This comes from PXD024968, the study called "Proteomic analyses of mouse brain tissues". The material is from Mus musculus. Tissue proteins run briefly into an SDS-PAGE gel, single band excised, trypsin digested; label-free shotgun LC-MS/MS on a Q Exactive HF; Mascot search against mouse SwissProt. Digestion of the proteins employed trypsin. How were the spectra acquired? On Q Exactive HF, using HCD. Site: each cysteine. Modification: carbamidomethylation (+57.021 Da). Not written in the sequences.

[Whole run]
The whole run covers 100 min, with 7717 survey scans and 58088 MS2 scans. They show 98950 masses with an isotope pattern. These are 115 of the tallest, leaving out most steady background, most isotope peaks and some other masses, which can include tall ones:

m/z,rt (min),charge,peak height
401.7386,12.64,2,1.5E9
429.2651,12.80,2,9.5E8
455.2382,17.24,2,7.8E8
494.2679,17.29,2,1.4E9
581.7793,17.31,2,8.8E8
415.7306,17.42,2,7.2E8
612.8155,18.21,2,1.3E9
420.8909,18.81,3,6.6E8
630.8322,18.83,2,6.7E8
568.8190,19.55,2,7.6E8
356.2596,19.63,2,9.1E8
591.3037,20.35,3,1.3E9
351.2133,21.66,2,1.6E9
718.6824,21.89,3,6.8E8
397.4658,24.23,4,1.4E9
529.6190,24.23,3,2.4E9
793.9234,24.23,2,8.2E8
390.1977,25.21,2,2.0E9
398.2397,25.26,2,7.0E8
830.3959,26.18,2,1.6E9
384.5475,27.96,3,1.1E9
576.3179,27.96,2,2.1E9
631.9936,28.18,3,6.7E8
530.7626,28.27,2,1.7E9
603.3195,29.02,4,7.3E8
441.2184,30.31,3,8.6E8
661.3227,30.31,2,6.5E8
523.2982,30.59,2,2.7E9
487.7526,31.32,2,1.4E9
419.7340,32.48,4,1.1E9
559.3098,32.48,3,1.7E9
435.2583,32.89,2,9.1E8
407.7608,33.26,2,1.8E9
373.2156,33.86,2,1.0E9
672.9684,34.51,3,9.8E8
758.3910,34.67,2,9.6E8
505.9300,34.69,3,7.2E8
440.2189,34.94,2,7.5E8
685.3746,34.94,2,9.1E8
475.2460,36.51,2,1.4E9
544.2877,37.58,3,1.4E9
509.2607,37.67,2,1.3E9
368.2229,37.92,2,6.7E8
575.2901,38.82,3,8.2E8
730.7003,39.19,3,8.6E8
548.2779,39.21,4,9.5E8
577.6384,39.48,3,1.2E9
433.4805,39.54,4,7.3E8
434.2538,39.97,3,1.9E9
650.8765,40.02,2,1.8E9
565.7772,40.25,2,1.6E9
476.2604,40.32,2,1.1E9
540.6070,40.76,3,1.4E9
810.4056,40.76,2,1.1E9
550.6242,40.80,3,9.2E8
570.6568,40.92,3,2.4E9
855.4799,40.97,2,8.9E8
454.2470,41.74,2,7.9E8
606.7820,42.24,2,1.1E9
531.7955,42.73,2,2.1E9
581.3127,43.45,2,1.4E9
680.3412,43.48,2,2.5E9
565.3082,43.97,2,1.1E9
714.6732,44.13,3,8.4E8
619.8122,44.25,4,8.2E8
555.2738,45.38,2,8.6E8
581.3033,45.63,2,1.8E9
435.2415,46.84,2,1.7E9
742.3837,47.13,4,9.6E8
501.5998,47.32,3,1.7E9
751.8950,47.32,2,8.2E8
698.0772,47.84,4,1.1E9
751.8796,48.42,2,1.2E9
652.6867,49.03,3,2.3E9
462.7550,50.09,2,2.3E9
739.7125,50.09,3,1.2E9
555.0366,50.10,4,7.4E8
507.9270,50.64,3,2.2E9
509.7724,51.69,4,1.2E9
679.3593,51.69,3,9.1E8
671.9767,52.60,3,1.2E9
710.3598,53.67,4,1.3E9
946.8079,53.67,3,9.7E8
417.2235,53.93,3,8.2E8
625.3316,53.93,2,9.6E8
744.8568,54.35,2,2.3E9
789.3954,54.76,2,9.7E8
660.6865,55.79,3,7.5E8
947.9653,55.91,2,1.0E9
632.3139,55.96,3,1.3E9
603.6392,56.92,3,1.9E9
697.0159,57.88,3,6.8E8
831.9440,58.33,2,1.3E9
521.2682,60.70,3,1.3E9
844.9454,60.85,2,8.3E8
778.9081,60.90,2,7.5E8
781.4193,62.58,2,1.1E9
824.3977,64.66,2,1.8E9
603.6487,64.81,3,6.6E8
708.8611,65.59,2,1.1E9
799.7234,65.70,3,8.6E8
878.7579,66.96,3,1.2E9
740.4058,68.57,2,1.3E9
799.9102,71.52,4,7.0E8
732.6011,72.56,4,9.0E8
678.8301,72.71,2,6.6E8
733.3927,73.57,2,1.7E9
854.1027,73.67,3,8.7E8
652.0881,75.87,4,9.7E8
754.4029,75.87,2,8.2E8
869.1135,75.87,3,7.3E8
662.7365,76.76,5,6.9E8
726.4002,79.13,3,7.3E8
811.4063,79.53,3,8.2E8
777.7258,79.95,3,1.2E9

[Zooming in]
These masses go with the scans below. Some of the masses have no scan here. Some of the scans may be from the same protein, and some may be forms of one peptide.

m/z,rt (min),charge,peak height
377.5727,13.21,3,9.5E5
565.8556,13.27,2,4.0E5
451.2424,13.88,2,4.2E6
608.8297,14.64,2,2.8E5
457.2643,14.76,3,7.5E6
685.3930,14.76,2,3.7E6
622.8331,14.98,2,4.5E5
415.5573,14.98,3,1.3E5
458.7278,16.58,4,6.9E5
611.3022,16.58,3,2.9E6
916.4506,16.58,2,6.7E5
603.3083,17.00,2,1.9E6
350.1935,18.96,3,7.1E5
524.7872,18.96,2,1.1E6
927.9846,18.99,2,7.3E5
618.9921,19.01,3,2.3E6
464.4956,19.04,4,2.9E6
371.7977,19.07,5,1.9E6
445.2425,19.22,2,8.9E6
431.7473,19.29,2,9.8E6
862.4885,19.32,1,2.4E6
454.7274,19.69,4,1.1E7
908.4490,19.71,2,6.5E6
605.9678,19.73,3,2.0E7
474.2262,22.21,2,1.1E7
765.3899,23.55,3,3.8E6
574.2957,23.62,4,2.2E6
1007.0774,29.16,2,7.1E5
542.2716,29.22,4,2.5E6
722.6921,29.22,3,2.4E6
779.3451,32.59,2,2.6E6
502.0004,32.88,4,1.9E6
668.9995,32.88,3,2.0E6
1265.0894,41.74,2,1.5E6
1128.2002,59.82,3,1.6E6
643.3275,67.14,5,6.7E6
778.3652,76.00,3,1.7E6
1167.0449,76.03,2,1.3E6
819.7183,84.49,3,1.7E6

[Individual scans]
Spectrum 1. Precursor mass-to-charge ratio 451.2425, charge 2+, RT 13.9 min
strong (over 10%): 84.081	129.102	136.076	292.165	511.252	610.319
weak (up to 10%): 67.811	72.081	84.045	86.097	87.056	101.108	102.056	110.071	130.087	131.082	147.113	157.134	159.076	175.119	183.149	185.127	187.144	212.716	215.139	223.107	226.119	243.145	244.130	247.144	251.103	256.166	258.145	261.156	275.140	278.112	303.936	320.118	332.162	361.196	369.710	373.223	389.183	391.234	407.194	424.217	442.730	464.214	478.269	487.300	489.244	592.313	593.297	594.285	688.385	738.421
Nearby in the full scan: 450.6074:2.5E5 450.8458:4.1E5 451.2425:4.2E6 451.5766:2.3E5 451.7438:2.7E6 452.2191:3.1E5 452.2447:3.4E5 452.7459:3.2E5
Fragment assignments:
147.113 → y1
261.156 → y2
424.217 → y3
511.252 → y4
610.319 → y5
738.421 → y6
369.710 → y6++
292.165 → b2
391.234 → b3
478.269 → b4
129.102 → y1-H2O
130.087 → y1-NH3
243.145 → y2-H2O
244.130 → y2-NH3
407.194 → y3-NH3
592.313 → y5-H2O
593.297 → y5-NH3
361.196 → y6-NH3++
275.140 → b2-NH3
373.223 → b3-H2O
442.730 → precursor-NH3++
223.107 → int. SY-CO
251.103 → int. SY
278.112 → int. YN
464.214 → int. VSYN
72.081 → V immonium
84.081 → K-NH3 immonium
87.056 → N immonium
101.108 → K immonium
136.076 → Y immonium
Peptide: YKVSYNK (prob. 99%)
From: Titin (Ttn, A2ASS6)

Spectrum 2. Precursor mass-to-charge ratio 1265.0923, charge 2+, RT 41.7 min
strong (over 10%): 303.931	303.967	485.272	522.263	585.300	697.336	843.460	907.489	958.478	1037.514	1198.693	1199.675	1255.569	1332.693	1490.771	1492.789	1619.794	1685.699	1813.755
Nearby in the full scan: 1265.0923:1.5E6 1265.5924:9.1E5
Fragment assignments:
522.263 → y4
1685.699 → y13
485.272 → b5
843.460 → b8
958.478 → b9
697.336 → b7-H2O
1255.569 → precursor-H2O++
Peptide: LGKADETKDEQFEQCVQNFNK via the M+1 peak (prob. 60%)
From: Myc box-dependent-interacting protein 1 (Bin1, O08539), if the peptide is right

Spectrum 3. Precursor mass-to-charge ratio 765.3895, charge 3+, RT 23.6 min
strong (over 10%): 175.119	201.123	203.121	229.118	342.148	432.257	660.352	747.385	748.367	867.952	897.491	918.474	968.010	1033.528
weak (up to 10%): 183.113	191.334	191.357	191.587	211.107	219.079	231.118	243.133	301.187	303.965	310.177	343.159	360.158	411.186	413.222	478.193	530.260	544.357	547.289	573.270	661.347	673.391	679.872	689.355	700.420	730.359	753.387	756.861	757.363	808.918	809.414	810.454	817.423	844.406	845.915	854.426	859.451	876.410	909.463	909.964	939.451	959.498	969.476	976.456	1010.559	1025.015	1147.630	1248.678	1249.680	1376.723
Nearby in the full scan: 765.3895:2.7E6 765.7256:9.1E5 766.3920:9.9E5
Fragment assignments:
544.357 → y4
673.391 → y5
810.454 → y6
897.491 → y7
1010.559 → y8
1147.630 → y9
1248.678 → y10
1376.723 → y11
753.387 → y12++
817.423 → y13++
867.952 → y14++
918.474 → y15++
968.010 → y16++
1033.528 → y17++
689.355 → y17+++
229.118 → b2
360.158 → b3
679.872 → y11-H2O++
808.918 → y13-NH3++
859.451 → y14-NH3++
909.463 → y15-H2O++
909.964 → y15-NH3++
959.498 → y16-NH3++
1025.015 → y17-NH3++
211.107 → b2-H2O
342.148 → b3-H2O
201.123 → a2
203.121 → int. VM-CO
231.118 → int. VM
809.414 → y13-NH3++ 13C
1249.680 → y10 13C
Peptide: EVMVTTQEQTHISHEQIRK (prob. 99%)
From: Titin (Ttn, A2ASS6)

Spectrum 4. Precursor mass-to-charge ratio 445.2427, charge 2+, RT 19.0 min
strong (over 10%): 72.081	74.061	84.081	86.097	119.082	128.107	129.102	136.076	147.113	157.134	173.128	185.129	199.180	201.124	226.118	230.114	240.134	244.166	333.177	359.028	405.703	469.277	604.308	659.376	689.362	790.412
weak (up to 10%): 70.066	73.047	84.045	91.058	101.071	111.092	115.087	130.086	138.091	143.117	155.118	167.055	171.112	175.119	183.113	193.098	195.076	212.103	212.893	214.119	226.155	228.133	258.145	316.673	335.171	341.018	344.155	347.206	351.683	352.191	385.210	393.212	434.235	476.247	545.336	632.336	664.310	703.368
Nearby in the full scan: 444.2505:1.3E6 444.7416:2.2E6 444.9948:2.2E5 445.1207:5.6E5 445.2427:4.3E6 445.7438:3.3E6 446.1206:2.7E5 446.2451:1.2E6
Fragment assignments:
147.113 → y1
244.166 → y2
469.277 → y4
632.336 → y5
316.673 → y5++
689.362 → y6
790.412 → y7
201.124 → b2
258.145 → b3
129.102 → y1-H2O
130.086 → y1-NH3
226.155 → y2-H2O
183.113 → b2-H2O
240.134 → b3-H2O
173.128 → a2
226.118 → int. PQ
70.066 → P immonium
72.081 → V immonium
74.061 → T immonium
84.045 → Q-NH3 immonium
84.081 → K-NH3 immonium
101.071 → Q immonium
136.076 → Y immonium
Peptide: VTGYPQPK (prob. 99%)
From: Titin (Ttn, A2ASS6)

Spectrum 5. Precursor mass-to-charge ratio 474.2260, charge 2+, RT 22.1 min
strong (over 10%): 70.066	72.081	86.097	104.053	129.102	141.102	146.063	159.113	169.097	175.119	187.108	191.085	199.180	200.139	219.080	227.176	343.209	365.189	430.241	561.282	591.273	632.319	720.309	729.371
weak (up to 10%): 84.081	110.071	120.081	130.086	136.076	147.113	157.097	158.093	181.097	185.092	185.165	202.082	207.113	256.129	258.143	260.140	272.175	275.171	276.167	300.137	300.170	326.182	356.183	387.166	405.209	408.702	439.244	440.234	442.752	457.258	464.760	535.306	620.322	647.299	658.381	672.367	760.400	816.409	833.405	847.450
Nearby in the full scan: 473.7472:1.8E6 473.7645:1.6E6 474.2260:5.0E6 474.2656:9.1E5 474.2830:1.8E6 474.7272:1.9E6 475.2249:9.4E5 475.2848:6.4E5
Fragment assignments:
175.119 → y1
343.209 → y3
430.241 → y4
561.282 → y5
632.319 → y6
729.371 → y7
365.189 → y7++
816.409 → y8
408.702 → y8++
219.080 → b2
387.166 → b4
158.093 → y1-NH3
326.182 → y3-NH3
207.113 → y4-NH3++
356.183 → y7-H2O++
191.085 → a2
141.102 → int. PA-CO
157.097 → int. SP-CO
169.097 → int. PA
185.092 → int. SP
256.129 → int. SPA
300.137 → int. PAM
70.066 → P immonium
104.053 → M immonium
Peptide: MSPAMSPAR (prob. 99%)
From: Titin (Ttn, A2ASS6)

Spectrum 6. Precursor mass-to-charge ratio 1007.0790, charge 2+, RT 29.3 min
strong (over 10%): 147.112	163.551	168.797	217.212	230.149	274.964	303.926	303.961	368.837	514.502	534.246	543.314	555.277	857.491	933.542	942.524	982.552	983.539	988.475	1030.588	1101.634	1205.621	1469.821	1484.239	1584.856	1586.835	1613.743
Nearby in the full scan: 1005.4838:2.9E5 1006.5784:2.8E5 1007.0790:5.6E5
Fragment assignments:
147.112 → y1
543.314 → y5
933.542 → y9
1030.588 → y10
1101.634 → y11
1584.856 → y15
982.552 → b9
1469.821 → b14
230.149 → int. TK
555.277 → int. PKEEA
Peptide: VVTKPKEEAPPPPVPEVAK via the M+1 peak (prob. 90%)
From: a variant or close relative of Titin (Ttn, A2ASS6)

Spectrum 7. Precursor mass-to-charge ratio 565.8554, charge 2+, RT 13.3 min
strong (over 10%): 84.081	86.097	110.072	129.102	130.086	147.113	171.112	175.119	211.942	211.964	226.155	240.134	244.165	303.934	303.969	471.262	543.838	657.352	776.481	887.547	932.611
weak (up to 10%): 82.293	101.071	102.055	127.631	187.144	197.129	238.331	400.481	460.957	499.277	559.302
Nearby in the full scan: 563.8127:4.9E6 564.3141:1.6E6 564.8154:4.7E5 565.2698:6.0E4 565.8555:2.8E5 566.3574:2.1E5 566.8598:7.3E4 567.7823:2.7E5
Fragment assignments:
147.113 → y1
244.165 → y2
932.611 → y8
887.547 → b8
129.102 → y1-H2O
130.086 → y1-NH3
226.155 → y2-H2O
171.112 → a2
84.081 → K-NH3 immonium
86.097 → L/I immonium
Peptide: TPPRIPPKPK (prob. 90%)
From: Titin (Ttn, A2ASS6)

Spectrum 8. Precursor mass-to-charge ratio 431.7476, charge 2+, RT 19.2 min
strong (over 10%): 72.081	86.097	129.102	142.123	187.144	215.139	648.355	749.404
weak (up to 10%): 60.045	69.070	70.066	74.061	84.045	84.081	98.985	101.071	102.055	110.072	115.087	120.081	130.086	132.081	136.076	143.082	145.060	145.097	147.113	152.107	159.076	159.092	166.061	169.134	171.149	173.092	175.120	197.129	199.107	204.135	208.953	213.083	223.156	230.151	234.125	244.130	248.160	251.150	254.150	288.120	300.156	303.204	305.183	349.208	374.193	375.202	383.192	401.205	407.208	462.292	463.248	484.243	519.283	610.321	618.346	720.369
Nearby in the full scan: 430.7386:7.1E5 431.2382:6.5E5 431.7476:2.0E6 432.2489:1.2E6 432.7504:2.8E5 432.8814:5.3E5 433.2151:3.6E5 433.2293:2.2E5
Fragment assignments:
147.113 → y1
248.160 → y2
349.208 → y3
462.292 → y4
648.355 → y6
749.404 → y7
375.202 → y7++
215.139 → b2
401.205 → b4
129.102 → y1-H2O
130.086 → y1-NH3
230.151 → y2-H2O
197.129 → b2-H2O
254.150 → b3-H2O
383.192 → b4-H2O
187.144 → a2
159.076 → int. TG
288.120 → int. TGE
300.156 → int. GEI
74.061 → T immonium
84.045 → E-H2O immonium
84.081 → K-NH3 immonium
86.097 → L/I immonium
102.055 → E immonium
Peptide: ITGEITTK (prob. 99%)
From: Titin (Ttn, A2ASS6)

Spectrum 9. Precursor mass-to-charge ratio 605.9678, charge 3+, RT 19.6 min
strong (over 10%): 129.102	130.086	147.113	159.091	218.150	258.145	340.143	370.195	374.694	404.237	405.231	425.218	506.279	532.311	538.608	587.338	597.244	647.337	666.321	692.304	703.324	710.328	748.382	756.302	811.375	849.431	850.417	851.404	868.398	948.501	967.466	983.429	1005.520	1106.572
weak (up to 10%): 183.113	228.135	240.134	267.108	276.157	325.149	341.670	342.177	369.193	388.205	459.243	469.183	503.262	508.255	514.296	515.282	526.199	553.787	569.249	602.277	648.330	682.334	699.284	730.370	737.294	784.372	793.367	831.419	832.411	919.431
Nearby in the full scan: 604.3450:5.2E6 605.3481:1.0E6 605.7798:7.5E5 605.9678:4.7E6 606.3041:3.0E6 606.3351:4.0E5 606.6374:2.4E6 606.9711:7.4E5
Fragment assignments:
147.113 → y1
276.157 → y2
532.311 → y4
647.337 → y5
748.382 → y6
374.694 → y6++
849.431 → y7
425.218 → y7++
948.501 → y8
1005.520 → y9
503.262 → y9++
1106.572 → y10
553.787 → y10++
538.608 → y15+++
340.143 → b3
469.183 → b4
597.244 → b6
710.328 → b7
811.375 → b8
868.398 → b9
967.466 → b10
129.102 → y1-H2O
130.086 → y1-NH3
258.145 → y2-H2O
514.296 → y4-H2O
515.282 → y4-NH3
730.370 → y6-H2O
831.419 → y7-H2O
832.411 → y7-NH3
793.367 → b8-H2O
569.249 → a6
682.334 → a7
267.108 → int. HE
Peptide: MAHEGALTGVTTDQKEK (prob. 99%)
From: Titin (Ttn, A2ASS6)

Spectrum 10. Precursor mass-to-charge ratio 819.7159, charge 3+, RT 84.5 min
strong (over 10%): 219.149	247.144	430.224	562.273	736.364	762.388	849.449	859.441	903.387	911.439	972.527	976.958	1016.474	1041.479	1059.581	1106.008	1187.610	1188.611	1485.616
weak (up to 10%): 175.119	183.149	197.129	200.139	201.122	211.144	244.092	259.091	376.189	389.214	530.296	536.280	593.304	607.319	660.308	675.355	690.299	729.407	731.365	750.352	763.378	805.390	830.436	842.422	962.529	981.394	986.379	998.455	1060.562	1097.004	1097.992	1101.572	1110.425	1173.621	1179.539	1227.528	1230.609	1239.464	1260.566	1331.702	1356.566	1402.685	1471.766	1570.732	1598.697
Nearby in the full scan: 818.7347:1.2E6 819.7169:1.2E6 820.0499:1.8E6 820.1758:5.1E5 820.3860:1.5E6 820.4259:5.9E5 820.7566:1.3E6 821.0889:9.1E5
Fragment assignments:
175.119 → y1
562.273 → y4
675.355 → y5
762.388 → y6
859.441 → y7
430.224 → y7++
972.527 → y8
1101.572 → y9
1230.609 → y10
1471.766 → y12
911.439 → y15++
976.958 → y16++
1041.479 → y17++
1106.008 → y18++
1179.539 → y19++
247.144 → b2
376.189 → b3
986.379 → b8
1227.528 → b10
1356.566 → b11
1485.616 → b12
1598.697 → b13
842.422 → y7-NH3
1097.004 → y18-H2O++
219.149 → a2
183.149 → int. LP-CO
201.122 → int. SL
211.144 → int. LP
259.091 → int. EE
Peptide: VFEEMNVDLQEELPSLWNSR, carrying a sodium ion in place of a proton (+21.982 Da) at an undetermined site (prob. 90%)
From: Myc box-dependent-interacting protein 1 (Bin1, O08539)

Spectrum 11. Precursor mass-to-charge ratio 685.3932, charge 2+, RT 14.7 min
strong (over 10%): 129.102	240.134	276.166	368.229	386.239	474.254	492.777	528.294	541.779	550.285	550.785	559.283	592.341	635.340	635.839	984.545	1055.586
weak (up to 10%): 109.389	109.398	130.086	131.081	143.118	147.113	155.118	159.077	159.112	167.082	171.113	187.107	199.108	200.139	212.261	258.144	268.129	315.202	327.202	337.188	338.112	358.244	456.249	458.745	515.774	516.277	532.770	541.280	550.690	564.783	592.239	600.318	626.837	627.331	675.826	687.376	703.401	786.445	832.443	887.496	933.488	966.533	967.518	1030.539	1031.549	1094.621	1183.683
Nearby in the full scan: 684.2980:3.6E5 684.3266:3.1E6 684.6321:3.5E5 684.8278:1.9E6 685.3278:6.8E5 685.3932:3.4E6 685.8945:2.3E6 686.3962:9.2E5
Fragment assignments:
276.166 → y2
559.283 → y5
687.376 → y6
786.445 → y7
887.496 → y8
984.545 → y9
492.777 → y9++
1055.586 → y10
528.294 → y10++
1183.683 → y11
592.341 → y11++
187.107 → b2
315.202 → b3
386.239 → b4
1094.621 → b11
966.533 → y9-H2O
967.518 → y9-NH3
368.229 → b4-H2O
159.112 → a2
358.244 → a4
171.113 → int. PT-CO
199.108 → int. PT
200.139 → int. KA
Peptide: SVKAPTVKPGETR (prob. 99%)
From: Titin (Ttn, A2ASS6)

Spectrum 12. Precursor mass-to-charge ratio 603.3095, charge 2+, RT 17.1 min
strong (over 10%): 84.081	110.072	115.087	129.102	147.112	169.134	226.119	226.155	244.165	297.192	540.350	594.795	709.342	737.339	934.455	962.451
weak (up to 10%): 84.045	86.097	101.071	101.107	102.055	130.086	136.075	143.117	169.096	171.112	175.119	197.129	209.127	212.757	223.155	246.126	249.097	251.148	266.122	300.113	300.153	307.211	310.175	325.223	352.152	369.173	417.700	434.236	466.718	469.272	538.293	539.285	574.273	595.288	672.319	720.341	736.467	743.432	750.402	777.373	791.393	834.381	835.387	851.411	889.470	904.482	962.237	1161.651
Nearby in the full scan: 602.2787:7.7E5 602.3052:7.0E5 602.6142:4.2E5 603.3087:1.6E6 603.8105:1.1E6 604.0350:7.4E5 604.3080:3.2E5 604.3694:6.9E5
Relative to scan 4, this peptide measures about 316.13 Da heavier. Recurring here: that scan's y1, y2 and y4. Shifted by that mass: scan 4's b3 to 574.273 (b5 here).
Fragment assignments:
147.112 → y1
244.165 → y2
469.272 → y4
889.470 → y8
574.273 → b5
737.339 → b6
369.173 → b6++
834.381 → b7
417.700 → b7++
962.451 → b8
129.102 → y1-H2O
130.086 → y1-NH3
226.155 → y2-H2O
300.113 → b2-NH3
709.342 → a6
934.455 → a8
594.795 → precursor-NH3++
226.119 → int. PQ
84.045 → Q-NH3 immonium
84.081 → K-NH3 immonium
101.071 → Q immonium
101.107 → K immonium
136.075 → Y immonium
835.387 → b7 13C
Peptide: CRVTGYPQPK (prob. 99%)
From: Titin (Ttn, A2ASS6)

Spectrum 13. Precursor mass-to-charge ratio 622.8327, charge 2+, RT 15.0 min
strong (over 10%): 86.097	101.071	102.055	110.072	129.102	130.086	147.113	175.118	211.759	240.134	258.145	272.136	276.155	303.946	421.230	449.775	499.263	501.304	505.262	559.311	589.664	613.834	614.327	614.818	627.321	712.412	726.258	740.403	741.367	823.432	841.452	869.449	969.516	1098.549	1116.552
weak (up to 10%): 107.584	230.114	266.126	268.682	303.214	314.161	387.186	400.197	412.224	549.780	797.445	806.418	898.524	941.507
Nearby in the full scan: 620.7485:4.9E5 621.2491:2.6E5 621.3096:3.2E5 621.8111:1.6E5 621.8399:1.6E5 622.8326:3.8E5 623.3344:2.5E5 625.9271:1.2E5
Fragment assignments:
147.113 → y1
276.155 → y2
505.262 → y4
272.136 → b2
400.197 → b3
499.263 → b4
627.321 → b5
314.161 → b5++
740.403 → b6
841.452 → b7
421.230 → b7++
969.516 → b8
1098.549 → b9
549.780 → b9++
129.102 → y1-H2O
130.086 → y1-NH3
258.145 → y2-H2O
387.186 → y3-NH3
412.224 → b7-H2O++
712.412 → a6
230.114 → int. TQ
86.097 → L/I immonium
101.071 → Q immonium
102.055 → E immonium
Peptide: RDQVQITQEK (prob. 99%)
From: Titin (Ttn, A2ASS6)

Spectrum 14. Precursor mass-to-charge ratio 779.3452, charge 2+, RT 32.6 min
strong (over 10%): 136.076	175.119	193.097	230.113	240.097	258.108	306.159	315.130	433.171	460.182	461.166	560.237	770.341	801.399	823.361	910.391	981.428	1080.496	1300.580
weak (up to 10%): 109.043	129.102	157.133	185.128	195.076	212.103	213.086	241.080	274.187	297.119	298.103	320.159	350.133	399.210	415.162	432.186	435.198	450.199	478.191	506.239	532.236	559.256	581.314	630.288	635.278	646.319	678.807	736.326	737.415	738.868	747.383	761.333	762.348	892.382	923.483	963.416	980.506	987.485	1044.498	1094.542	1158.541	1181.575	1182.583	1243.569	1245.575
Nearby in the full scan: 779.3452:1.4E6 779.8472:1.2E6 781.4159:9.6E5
Fragment assignments:
175.119 → y1
306.159 → y2
435.198 → y3
506.239 → y4
635.278 → y5
736.326 → y6
823.361 → y7
910.391 → y8
981.428 → y9
1080.496 → y10
1243.569 → y11
1300.580 → y12
258.108 → b2
315.130 → b3
478.191 → b4
892.382 → y8-H2O
963.416 → y9-H2O
532.236 → y10-NH3++
240.097 → b2-H2O
241.080 → b2-NH3
297.119 → b3-H2O
298.103 → b3-NH3
460.182 → b4-H2O
461.166 → b4-NH3
559.256 → b5-H2O
560.237 → b5-NH3
630.288 → b6-H2O
230.113 → a2
450.199 → a4
770.341 → precursor-H2O++
320.159 → int. GYV
350.133 → int. EGY
136.076 → Y immonium
Peptide: QEGYVASSTEAEMR (prob. 99%)
From: Titin (Ttn, A2ASS6)
Probable co-eluting peptide: LAQSNGWGVM(ox)VSHR (2+), giving b2 185.128, y3 399.210, y7 801.399, y8 987.485, y9 1044.498, y10 1158.541, y11 1245.575

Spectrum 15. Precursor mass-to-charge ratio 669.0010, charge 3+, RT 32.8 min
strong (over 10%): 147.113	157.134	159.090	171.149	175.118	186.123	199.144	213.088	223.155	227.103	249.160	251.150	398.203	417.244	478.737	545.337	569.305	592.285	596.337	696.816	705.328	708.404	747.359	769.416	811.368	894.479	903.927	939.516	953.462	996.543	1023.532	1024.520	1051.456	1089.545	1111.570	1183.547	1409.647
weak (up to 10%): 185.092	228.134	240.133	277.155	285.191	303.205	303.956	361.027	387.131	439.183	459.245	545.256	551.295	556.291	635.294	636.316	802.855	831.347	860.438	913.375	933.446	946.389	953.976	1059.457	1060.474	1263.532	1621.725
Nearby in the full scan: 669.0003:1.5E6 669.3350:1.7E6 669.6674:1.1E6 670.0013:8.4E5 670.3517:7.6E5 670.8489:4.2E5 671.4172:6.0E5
Fragment assignments:
147.113 → y1
303.205 → y3
417.244 → y4
545.337 → y5
708.404 → y6
894.479 → y7
1023.532 → y8
1183.547 → y9
592.285 → y9++
1409.647 → y11
705.328 → y11++
1621.725 → y13
811.368 → y13++
903.927 → y15++
953.462 → y16++
199.144 → b2
596.337 → b6
285.191 → y3-H2O
696.816 → y11-NH3++
802.855 → y13-NH3++
171.149 → a2
185.092 → int. PD-CO
186.123 → int. GK
213.088 → int. PD
227.103 → int. PE
387.131 → int. PEC
398.203 → int. GKPD
439.183 → int. PDPE
159.090 → W immonium
Peptide: VVGKPDPECEWYKNGVK (prob. 99%)
From: Titin (Ttn, A2ASS6)
Probable co-eluting peptide: GAVDGGLSIPHSTK (2+), giving b3 228.134, y5 569.305, y7 769.416, y10 996.543, y11 1111.570

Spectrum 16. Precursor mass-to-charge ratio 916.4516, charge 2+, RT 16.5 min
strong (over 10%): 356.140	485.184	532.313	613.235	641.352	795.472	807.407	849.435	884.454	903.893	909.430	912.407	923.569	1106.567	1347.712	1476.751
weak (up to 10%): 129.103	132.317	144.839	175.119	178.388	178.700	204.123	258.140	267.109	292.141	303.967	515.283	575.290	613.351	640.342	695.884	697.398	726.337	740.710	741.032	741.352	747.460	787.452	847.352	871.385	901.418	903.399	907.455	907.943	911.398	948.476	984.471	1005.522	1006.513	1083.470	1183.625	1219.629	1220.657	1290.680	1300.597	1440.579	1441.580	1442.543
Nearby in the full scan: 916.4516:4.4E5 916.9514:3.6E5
Compared with scan 9, the neutral mass is about 16.01 Da heavier. Recurring here: that scan's y4, y7, y9 and y10. Moved by the same mass: that scan's b3 to 356.140, b4 to 485.184, b7 to 726.337.
Fragment assignments:
532.313 → y4
849.435 → y7
1005.522 → y9
1106.567 → y10
1219.629 → y11
1290.680 → y12
1347.712 → y13
1476.751 → y14
807.407 → y15++
356.140 → b3
485.184 → b4
613.235 → b6
726.337 → b7
1300.597 → b13
129.103 → y1-H2O
258.140 → y2-H2O
515.283 → y4-NH3
292.141 → b3-CH4SO
884.454 → precursor-CH4SO++
907.455 → precursor-H2O++
907.943 → precursor-NH3++
Peptide: M(ox)AHEGALTGVTTDQKEK (prob. 90%)
From: Titin (Ttn, A2ASS6)

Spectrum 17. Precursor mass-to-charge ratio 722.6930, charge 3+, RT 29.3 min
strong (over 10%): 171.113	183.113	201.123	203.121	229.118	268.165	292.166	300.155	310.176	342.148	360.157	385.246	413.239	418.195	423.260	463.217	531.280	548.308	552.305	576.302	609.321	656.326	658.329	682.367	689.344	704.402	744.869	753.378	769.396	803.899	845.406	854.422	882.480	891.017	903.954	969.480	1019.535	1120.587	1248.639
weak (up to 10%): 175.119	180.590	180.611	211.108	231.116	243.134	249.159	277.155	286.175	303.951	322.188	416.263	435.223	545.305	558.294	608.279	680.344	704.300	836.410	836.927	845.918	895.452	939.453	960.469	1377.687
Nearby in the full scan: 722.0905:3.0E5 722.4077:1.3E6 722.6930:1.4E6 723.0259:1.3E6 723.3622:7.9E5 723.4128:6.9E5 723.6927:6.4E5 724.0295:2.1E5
Relative to scan 3, this peptide measures about 128.09 Da lighter. Recurring here: scan 3's b2 and b3. Moved by the same mass: scan 3's y4 to 416.263 (y3 here), y5 to 545.305 (y4 here), y6 to 682.367 (y5 here), y7 to 769.396 (y6 here), y8 to 882.480 (y7 here).
Fragment assignments:
175.119 → y1
416.263 → y3
545.305 → y4
682.367 → y5
769.396 → y6
882.480 → y7
1019.535 → y8
1120.587 → y9
1248.639 → y10
1377.687 → y11
689.344 → y11++
753.378 → y12++
803.899 → y13++
854.422 → y14++
903.954 → y15++
969.480 → y16++
229.118 → b2
360.157 → b3
680.344 → y11-H2O++
744.869 → y12-NH3++
845.918 → y14-NH3++
895.452 → y15-NH3++
960.469 → y16-H2O++
211.108 → b2-H2O
342.148 → b3-H2O
201.123 → a2
203.121 → int. VM-CO
231.116 → int. VM
Peptide: EVMVTTQEQTHISHEQIR (prob. 99%)
From: Titin (Ttn, A2ASS6)

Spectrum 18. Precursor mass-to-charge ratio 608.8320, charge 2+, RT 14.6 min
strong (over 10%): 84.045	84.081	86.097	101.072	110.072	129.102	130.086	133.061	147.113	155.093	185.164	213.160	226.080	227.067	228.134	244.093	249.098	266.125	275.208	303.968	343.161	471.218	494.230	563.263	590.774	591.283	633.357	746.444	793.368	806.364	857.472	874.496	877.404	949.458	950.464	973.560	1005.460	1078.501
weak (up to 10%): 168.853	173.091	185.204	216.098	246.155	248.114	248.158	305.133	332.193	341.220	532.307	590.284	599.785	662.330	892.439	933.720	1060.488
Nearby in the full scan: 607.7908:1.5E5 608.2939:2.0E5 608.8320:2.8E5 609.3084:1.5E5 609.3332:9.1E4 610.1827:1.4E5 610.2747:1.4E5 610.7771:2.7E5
Fragment assignments:
147.113 → y1
275.208 → y2
532.307 → y4
633.357 → y5
746.444 → y6
874.496 → y7
973.560 → y8
244.093 → b2
343.161 → b3
471.218 → b4
129.102 → y1-H2O
130.086 → y1-NH3
857.472 → y7-NH3
226.080 → b2-H2O
227.067 → b2-NH3
216.098 → a2
341.220 → int. VQI
84.045 → E-H2O immonium
84.081 → K-NH3 immonium
86.097 → L/I immonium
101.072 → Q immonium
Peptide: DQVQITQEKK (prob. 99%)
From: Titin (Ttn, A2ASS6)

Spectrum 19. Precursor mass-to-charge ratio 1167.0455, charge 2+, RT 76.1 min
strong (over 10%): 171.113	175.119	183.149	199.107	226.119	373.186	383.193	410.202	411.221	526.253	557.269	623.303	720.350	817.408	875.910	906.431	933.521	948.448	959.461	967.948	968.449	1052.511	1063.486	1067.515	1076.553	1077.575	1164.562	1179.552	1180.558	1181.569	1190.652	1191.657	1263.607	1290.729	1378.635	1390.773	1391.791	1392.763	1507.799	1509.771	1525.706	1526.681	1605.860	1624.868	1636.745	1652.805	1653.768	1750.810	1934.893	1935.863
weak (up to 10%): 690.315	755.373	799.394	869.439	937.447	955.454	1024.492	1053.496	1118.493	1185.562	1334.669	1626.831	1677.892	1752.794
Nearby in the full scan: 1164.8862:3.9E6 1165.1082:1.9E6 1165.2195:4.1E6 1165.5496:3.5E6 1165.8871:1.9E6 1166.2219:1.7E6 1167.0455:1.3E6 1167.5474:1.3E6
Fragment assignments:
411.221 → y3
526.253 → y4
623.303 → y5
720.350 → y6
817.408 → y7
948.448 → y8
1063.486 → y9
1378.635 → y12
1525.706 → y13
1653.768 → y14
1750.810 → y15
875.910 → y15++
1934.893 → y17
967.948 → y17++
955.454 → b9
1052.511 → b10
799.394 → y7-H2O
1636.745 → y14-NH3
937.447 → b9-H2O
1181.569 → b11-H2O
171.113 → int. PT-CO
199.107 → int. PT
226.119 → int. PQ
373.186 → int. PQF
383.193 → int. PTPS
410.202 → int. PSPQ
557.269 → int. PSPQF
968.449 → y17++ 13C
Peptide: AEPTPSPQFPFADMPPPDTYK (prob. 99%)
From: Titin (Ttn, A2ASS6)

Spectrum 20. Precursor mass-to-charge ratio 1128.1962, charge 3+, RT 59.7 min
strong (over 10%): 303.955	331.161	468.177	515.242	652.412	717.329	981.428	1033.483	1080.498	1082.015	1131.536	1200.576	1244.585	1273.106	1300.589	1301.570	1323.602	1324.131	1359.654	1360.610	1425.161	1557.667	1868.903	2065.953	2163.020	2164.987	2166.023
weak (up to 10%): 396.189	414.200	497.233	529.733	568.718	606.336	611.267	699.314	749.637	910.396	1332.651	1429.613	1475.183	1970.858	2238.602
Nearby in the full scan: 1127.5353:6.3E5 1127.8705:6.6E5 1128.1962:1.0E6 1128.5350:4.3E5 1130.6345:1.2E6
Fragment assignments:
910.396 → y8
981.428 → y9
1080.498 → y10
1300.589 → y12
1429.613 → y13
1557.667 → y14
2065.953 → y18
1033.483 → y18++
2163.020 → y19
1082.015 → y19++
1131.536 → y20++
1244.585 → y22++
1273.106 → y23++
1323.602 → y24++
1475.183 → y27++
331.161 → b3
1200.576 → b22++
414.200 → b4-H2O
515.242 → b5-H2O
717.329 → b7-H2O
606.336 → int. PPPWK
Peptide: TQTTTMATGPEVPPPWKQEGYVASSTEAEMR via the M+2 peak (prob. 90%)
From: Titin (Ttn, A2ASS6)

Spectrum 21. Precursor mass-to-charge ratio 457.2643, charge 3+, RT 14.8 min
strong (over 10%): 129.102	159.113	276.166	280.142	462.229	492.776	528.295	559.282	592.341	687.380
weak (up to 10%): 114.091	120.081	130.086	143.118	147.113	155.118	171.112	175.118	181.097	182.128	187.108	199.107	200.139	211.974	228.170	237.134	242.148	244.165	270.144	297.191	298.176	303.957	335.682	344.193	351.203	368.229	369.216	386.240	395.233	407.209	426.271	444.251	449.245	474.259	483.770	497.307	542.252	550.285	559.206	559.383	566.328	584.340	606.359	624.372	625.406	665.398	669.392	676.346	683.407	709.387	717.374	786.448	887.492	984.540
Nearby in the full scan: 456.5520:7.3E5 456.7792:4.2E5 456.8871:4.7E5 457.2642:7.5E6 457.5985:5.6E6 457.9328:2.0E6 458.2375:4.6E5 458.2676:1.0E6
The same neutral mass as scan 11, in a different charge state and at about the same time. Recurring here: that scan's y5, y6, y7, y8, y9, y9++, y10++ and y11++.
Fragment assignments:
175.118 → y1
276.166 → y2
462.229 → y4
559.282 → y5
280.142 → y5++
687.380 → y6
344.193 → y6++
786.448 → y7
887.492 → y8
444.251 → y8++
984.540 → y9
492.776 → y9++
528.295 → y10++
592.341 → y11++
395.233 → y11+++
187.108 → b2
386.240 → b4
242.148 → b5++
584.340 → b6
683.407 → b7
542.252 → y5-NH3
335.682 → y6-NH3++
483.770 → y9-H2O++
297.191 → b3-H2O
298.176 → b3-NH3
368.229 → b4-H2O
369.216 → b4-NH3
566.328 → b6-H2O
665.398 → b7-H2O
159.113 → a2
171.112 → int. PT-CO
181.097 → int. PT-H2O
199.107 → int. PT
200.139 → int. KA
228.170 → int. VK
270.144 → int. APT
426.271 → int. PTVK
Peptide: SVKAPTVKPGETR (prob. 99%)
From: Titin (Ttn, A2ASS6)

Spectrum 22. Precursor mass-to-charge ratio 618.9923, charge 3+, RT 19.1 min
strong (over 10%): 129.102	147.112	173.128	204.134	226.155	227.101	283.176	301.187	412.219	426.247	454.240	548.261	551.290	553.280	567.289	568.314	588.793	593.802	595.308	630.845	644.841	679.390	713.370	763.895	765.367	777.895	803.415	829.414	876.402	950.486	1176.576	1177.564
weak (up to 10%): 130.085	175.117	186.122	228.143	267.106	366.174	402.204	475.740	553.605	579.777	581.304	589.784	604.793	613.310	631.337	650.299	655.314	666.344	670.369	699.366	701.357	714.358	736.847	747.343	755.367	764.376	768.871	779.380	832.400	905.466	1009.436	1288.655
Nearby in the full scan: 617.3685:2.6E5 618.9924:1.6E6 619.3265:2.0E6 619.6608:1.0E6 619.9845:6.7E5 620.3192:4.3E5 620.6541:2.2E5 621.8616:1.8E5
Fragment assignments:
147.112 → y1
204.134 → y2
301.187 → y3
567.289 → y5
803.415 → y7
402.204 → y7++
950.486 → y8
475.740 → y8++
1176.576 → y10
588.793 → y10++
701.357 → y12++
228.143 → b2
454.240 → b4
551.290 → b5
679.390 → b6
905.466 → b8
595.308 → b10++
1288.655 → b11
644.841 → b11++
713.370 → b12++
777.895 → b13++
129.102 → y1-H2O
130.085 → y1-NH3
186.122 → y2-H2O
283.176 → y3-H2O
412.219 → y4-H2O
579.777 → y10-H2O++
426.247 → a4
613.310 → precursor-NH3+++
226.155 → int. PK
227.101 → int. PE
267.106 → int. HE
366.174 → int. VHE
Peptide: RAPEPKPEFHVHEPGK (prob. 99%)
From: Titin (Ttn, A2ASS6)

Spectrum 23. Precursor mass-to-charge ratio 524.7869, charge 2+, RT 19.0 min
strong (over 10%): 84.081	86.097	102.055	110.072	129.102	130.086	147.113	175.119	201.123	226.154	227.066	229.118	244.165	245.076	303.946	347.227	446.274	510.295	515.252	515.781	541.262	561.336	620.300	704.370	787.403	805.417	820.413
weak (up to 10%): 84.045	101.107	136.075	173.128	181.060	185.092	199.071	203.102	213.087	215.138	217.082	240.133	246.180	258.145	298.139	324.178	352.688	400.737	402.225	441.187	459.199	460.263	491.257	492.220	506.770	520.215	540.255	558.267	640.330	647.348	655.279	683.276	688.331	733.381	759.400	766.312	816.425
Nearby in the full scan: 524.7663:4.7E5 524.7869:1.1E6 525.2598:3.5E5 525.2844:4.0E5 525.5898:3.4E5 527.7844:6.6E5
Fragment assignments:
147.113 → y1
244.165 → y2
561.336 → y5
460.263 → y8++
805.417 → b7
129.102 → y1-H2O
130.086 → y1-NH3
226.154 → y2-H2O
400.737 → y7-H2O++
213.087 → b2-H2O
541.262 → b5-H2O
688.331 → b6-H2O
787.403 → b7-H2O
102.055 → a1
203.102 → a2
515.781 → precursor-H2O++
446.274 → int. KAFV
84.045 → E-H2O immonium
84.081 → K-NH3 immonium
101.107 → K immonium
Peptide: ETEKAFVPK (prob. 99%)
From: Titin (Ttn, A2ASS6)
Probable co-eluting peptide: EDVGHYTVK (2+), giving b2 245.076, y2 246.180, y3 347.227, y4 510.295, y5 647.348, y6 704.370

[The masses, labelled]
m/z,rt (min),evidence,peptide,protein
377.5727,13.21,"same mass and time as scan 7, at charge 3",TPPRIPPKPK,Ttn
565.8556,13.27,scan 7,TPPRIPPKPK,Ttn
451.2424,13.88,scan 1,YKVSYNK,Ttn
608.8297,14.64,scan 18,DQVQITQEKK,Ttn
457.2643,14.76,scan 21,SVKAPTVKPGETR,Ttn
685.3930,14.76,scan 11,SVKAPTVKPGETR,Ttn
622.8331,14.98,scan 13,RDQVQITQEK,Ttn
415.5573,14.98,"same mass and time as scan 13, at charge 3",RDQVQITQEK,Ttn
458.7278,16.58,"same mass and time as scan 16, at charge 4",M(ox)AHEGALTGVTTDQKEK,Ttn
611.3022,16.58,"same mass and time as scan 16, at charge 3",M(ox)AHEGALTGVTTDQKEK,Ttn
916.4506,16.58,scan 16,M(ox)AHEGALTGVTTDQKEK,Ttn
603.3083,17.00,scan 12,CRVTGYPQPK,Ttn
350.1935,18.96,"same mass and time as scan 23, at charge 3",ETEKAFVPK,Ttn
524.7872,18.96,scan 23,ETEKAFVPK,Ttn
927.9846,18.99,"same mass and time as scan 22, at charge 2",RAPEPKPEFHVHEPGK,Ttn
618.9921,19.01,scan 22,RAPEPKPEFHVHEPGK,Ttn
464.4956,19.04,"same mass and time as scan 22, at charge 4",RAPEPKPEFHVHEPGK,Ttn
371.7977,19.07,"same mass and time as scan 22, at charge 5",RAPEPKPEFHVHEPGK,Ttn
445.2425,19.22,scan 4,VTGYPQPK,Ttn
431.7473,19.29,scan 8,ITGEITTK,Ttn
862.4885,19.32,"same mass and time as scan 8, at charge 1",ITGEITTK,Ttn
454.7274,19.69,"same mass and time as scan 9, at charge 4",MAHEGALTGVTTDQKEK,Ttn
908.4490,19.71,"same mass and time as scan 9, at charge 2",MAHEGALTGVTTDQKEK,Ttn
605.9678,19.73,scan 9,MAHEGALTGVTTDQKEK,Ttn
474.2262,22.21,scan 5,MSPAMSPAR,Ttn
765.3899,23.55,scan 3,EVMVTTQEQTHISHEQIRK,Ttn
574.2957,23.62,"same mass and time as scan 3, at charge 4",EVMVTTQEQTHISHEQIRK,Ttn
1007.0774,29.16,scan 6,VVTKPKEEAPPPPVPEVAK via the M+1 peak,a variant or close relative of Ttn
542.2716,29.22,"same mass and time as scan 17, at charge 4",EVMVTTQEQTHISHEQIR,Ttn
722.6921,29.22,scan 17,EVMVTTQEQTHISHEQIR,Ttn
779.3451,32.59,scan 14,QEGYVASSTEAEMR,Ttn
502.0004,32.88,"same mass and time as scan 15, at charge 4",VVGKPDPECEWYKNGVK,Ttn
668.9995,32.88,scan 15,VVGKPDPECEWYKNGVK,Ttn
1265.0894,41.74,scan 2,LGKADETKDEQFEQCVQNFNK via the M+1 peak (uncertain),"Bin1, if the peptide is right"
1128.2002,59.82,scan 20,TQTTTMATGPEVPPPWKQEGYVASSTEAEMR via the M+2 peak,Ttn
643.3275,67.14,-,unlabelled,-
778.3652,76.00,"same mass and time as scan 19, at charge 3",AEPTPSPQFPFADMPPPDTYK,Ttn
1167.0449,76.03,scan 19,AEPTPSPQFPFADMPPPDTYK,Ttn
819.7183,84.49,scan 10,VFEEMNVDLQEELPSLWNSR with a sodium ion in place of a proton (+21.982 Da); the site is not settled,Bin1

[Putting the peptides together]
- Scans 1, 3, 4, 5, 6, 7, 8, 9, 11, 12, 13, 14, 15, 16, 17, 18, 19, 20, 21, 22 and 23: 19 peptides of Titin (Ttn, A2ASS6) or of its close relatives.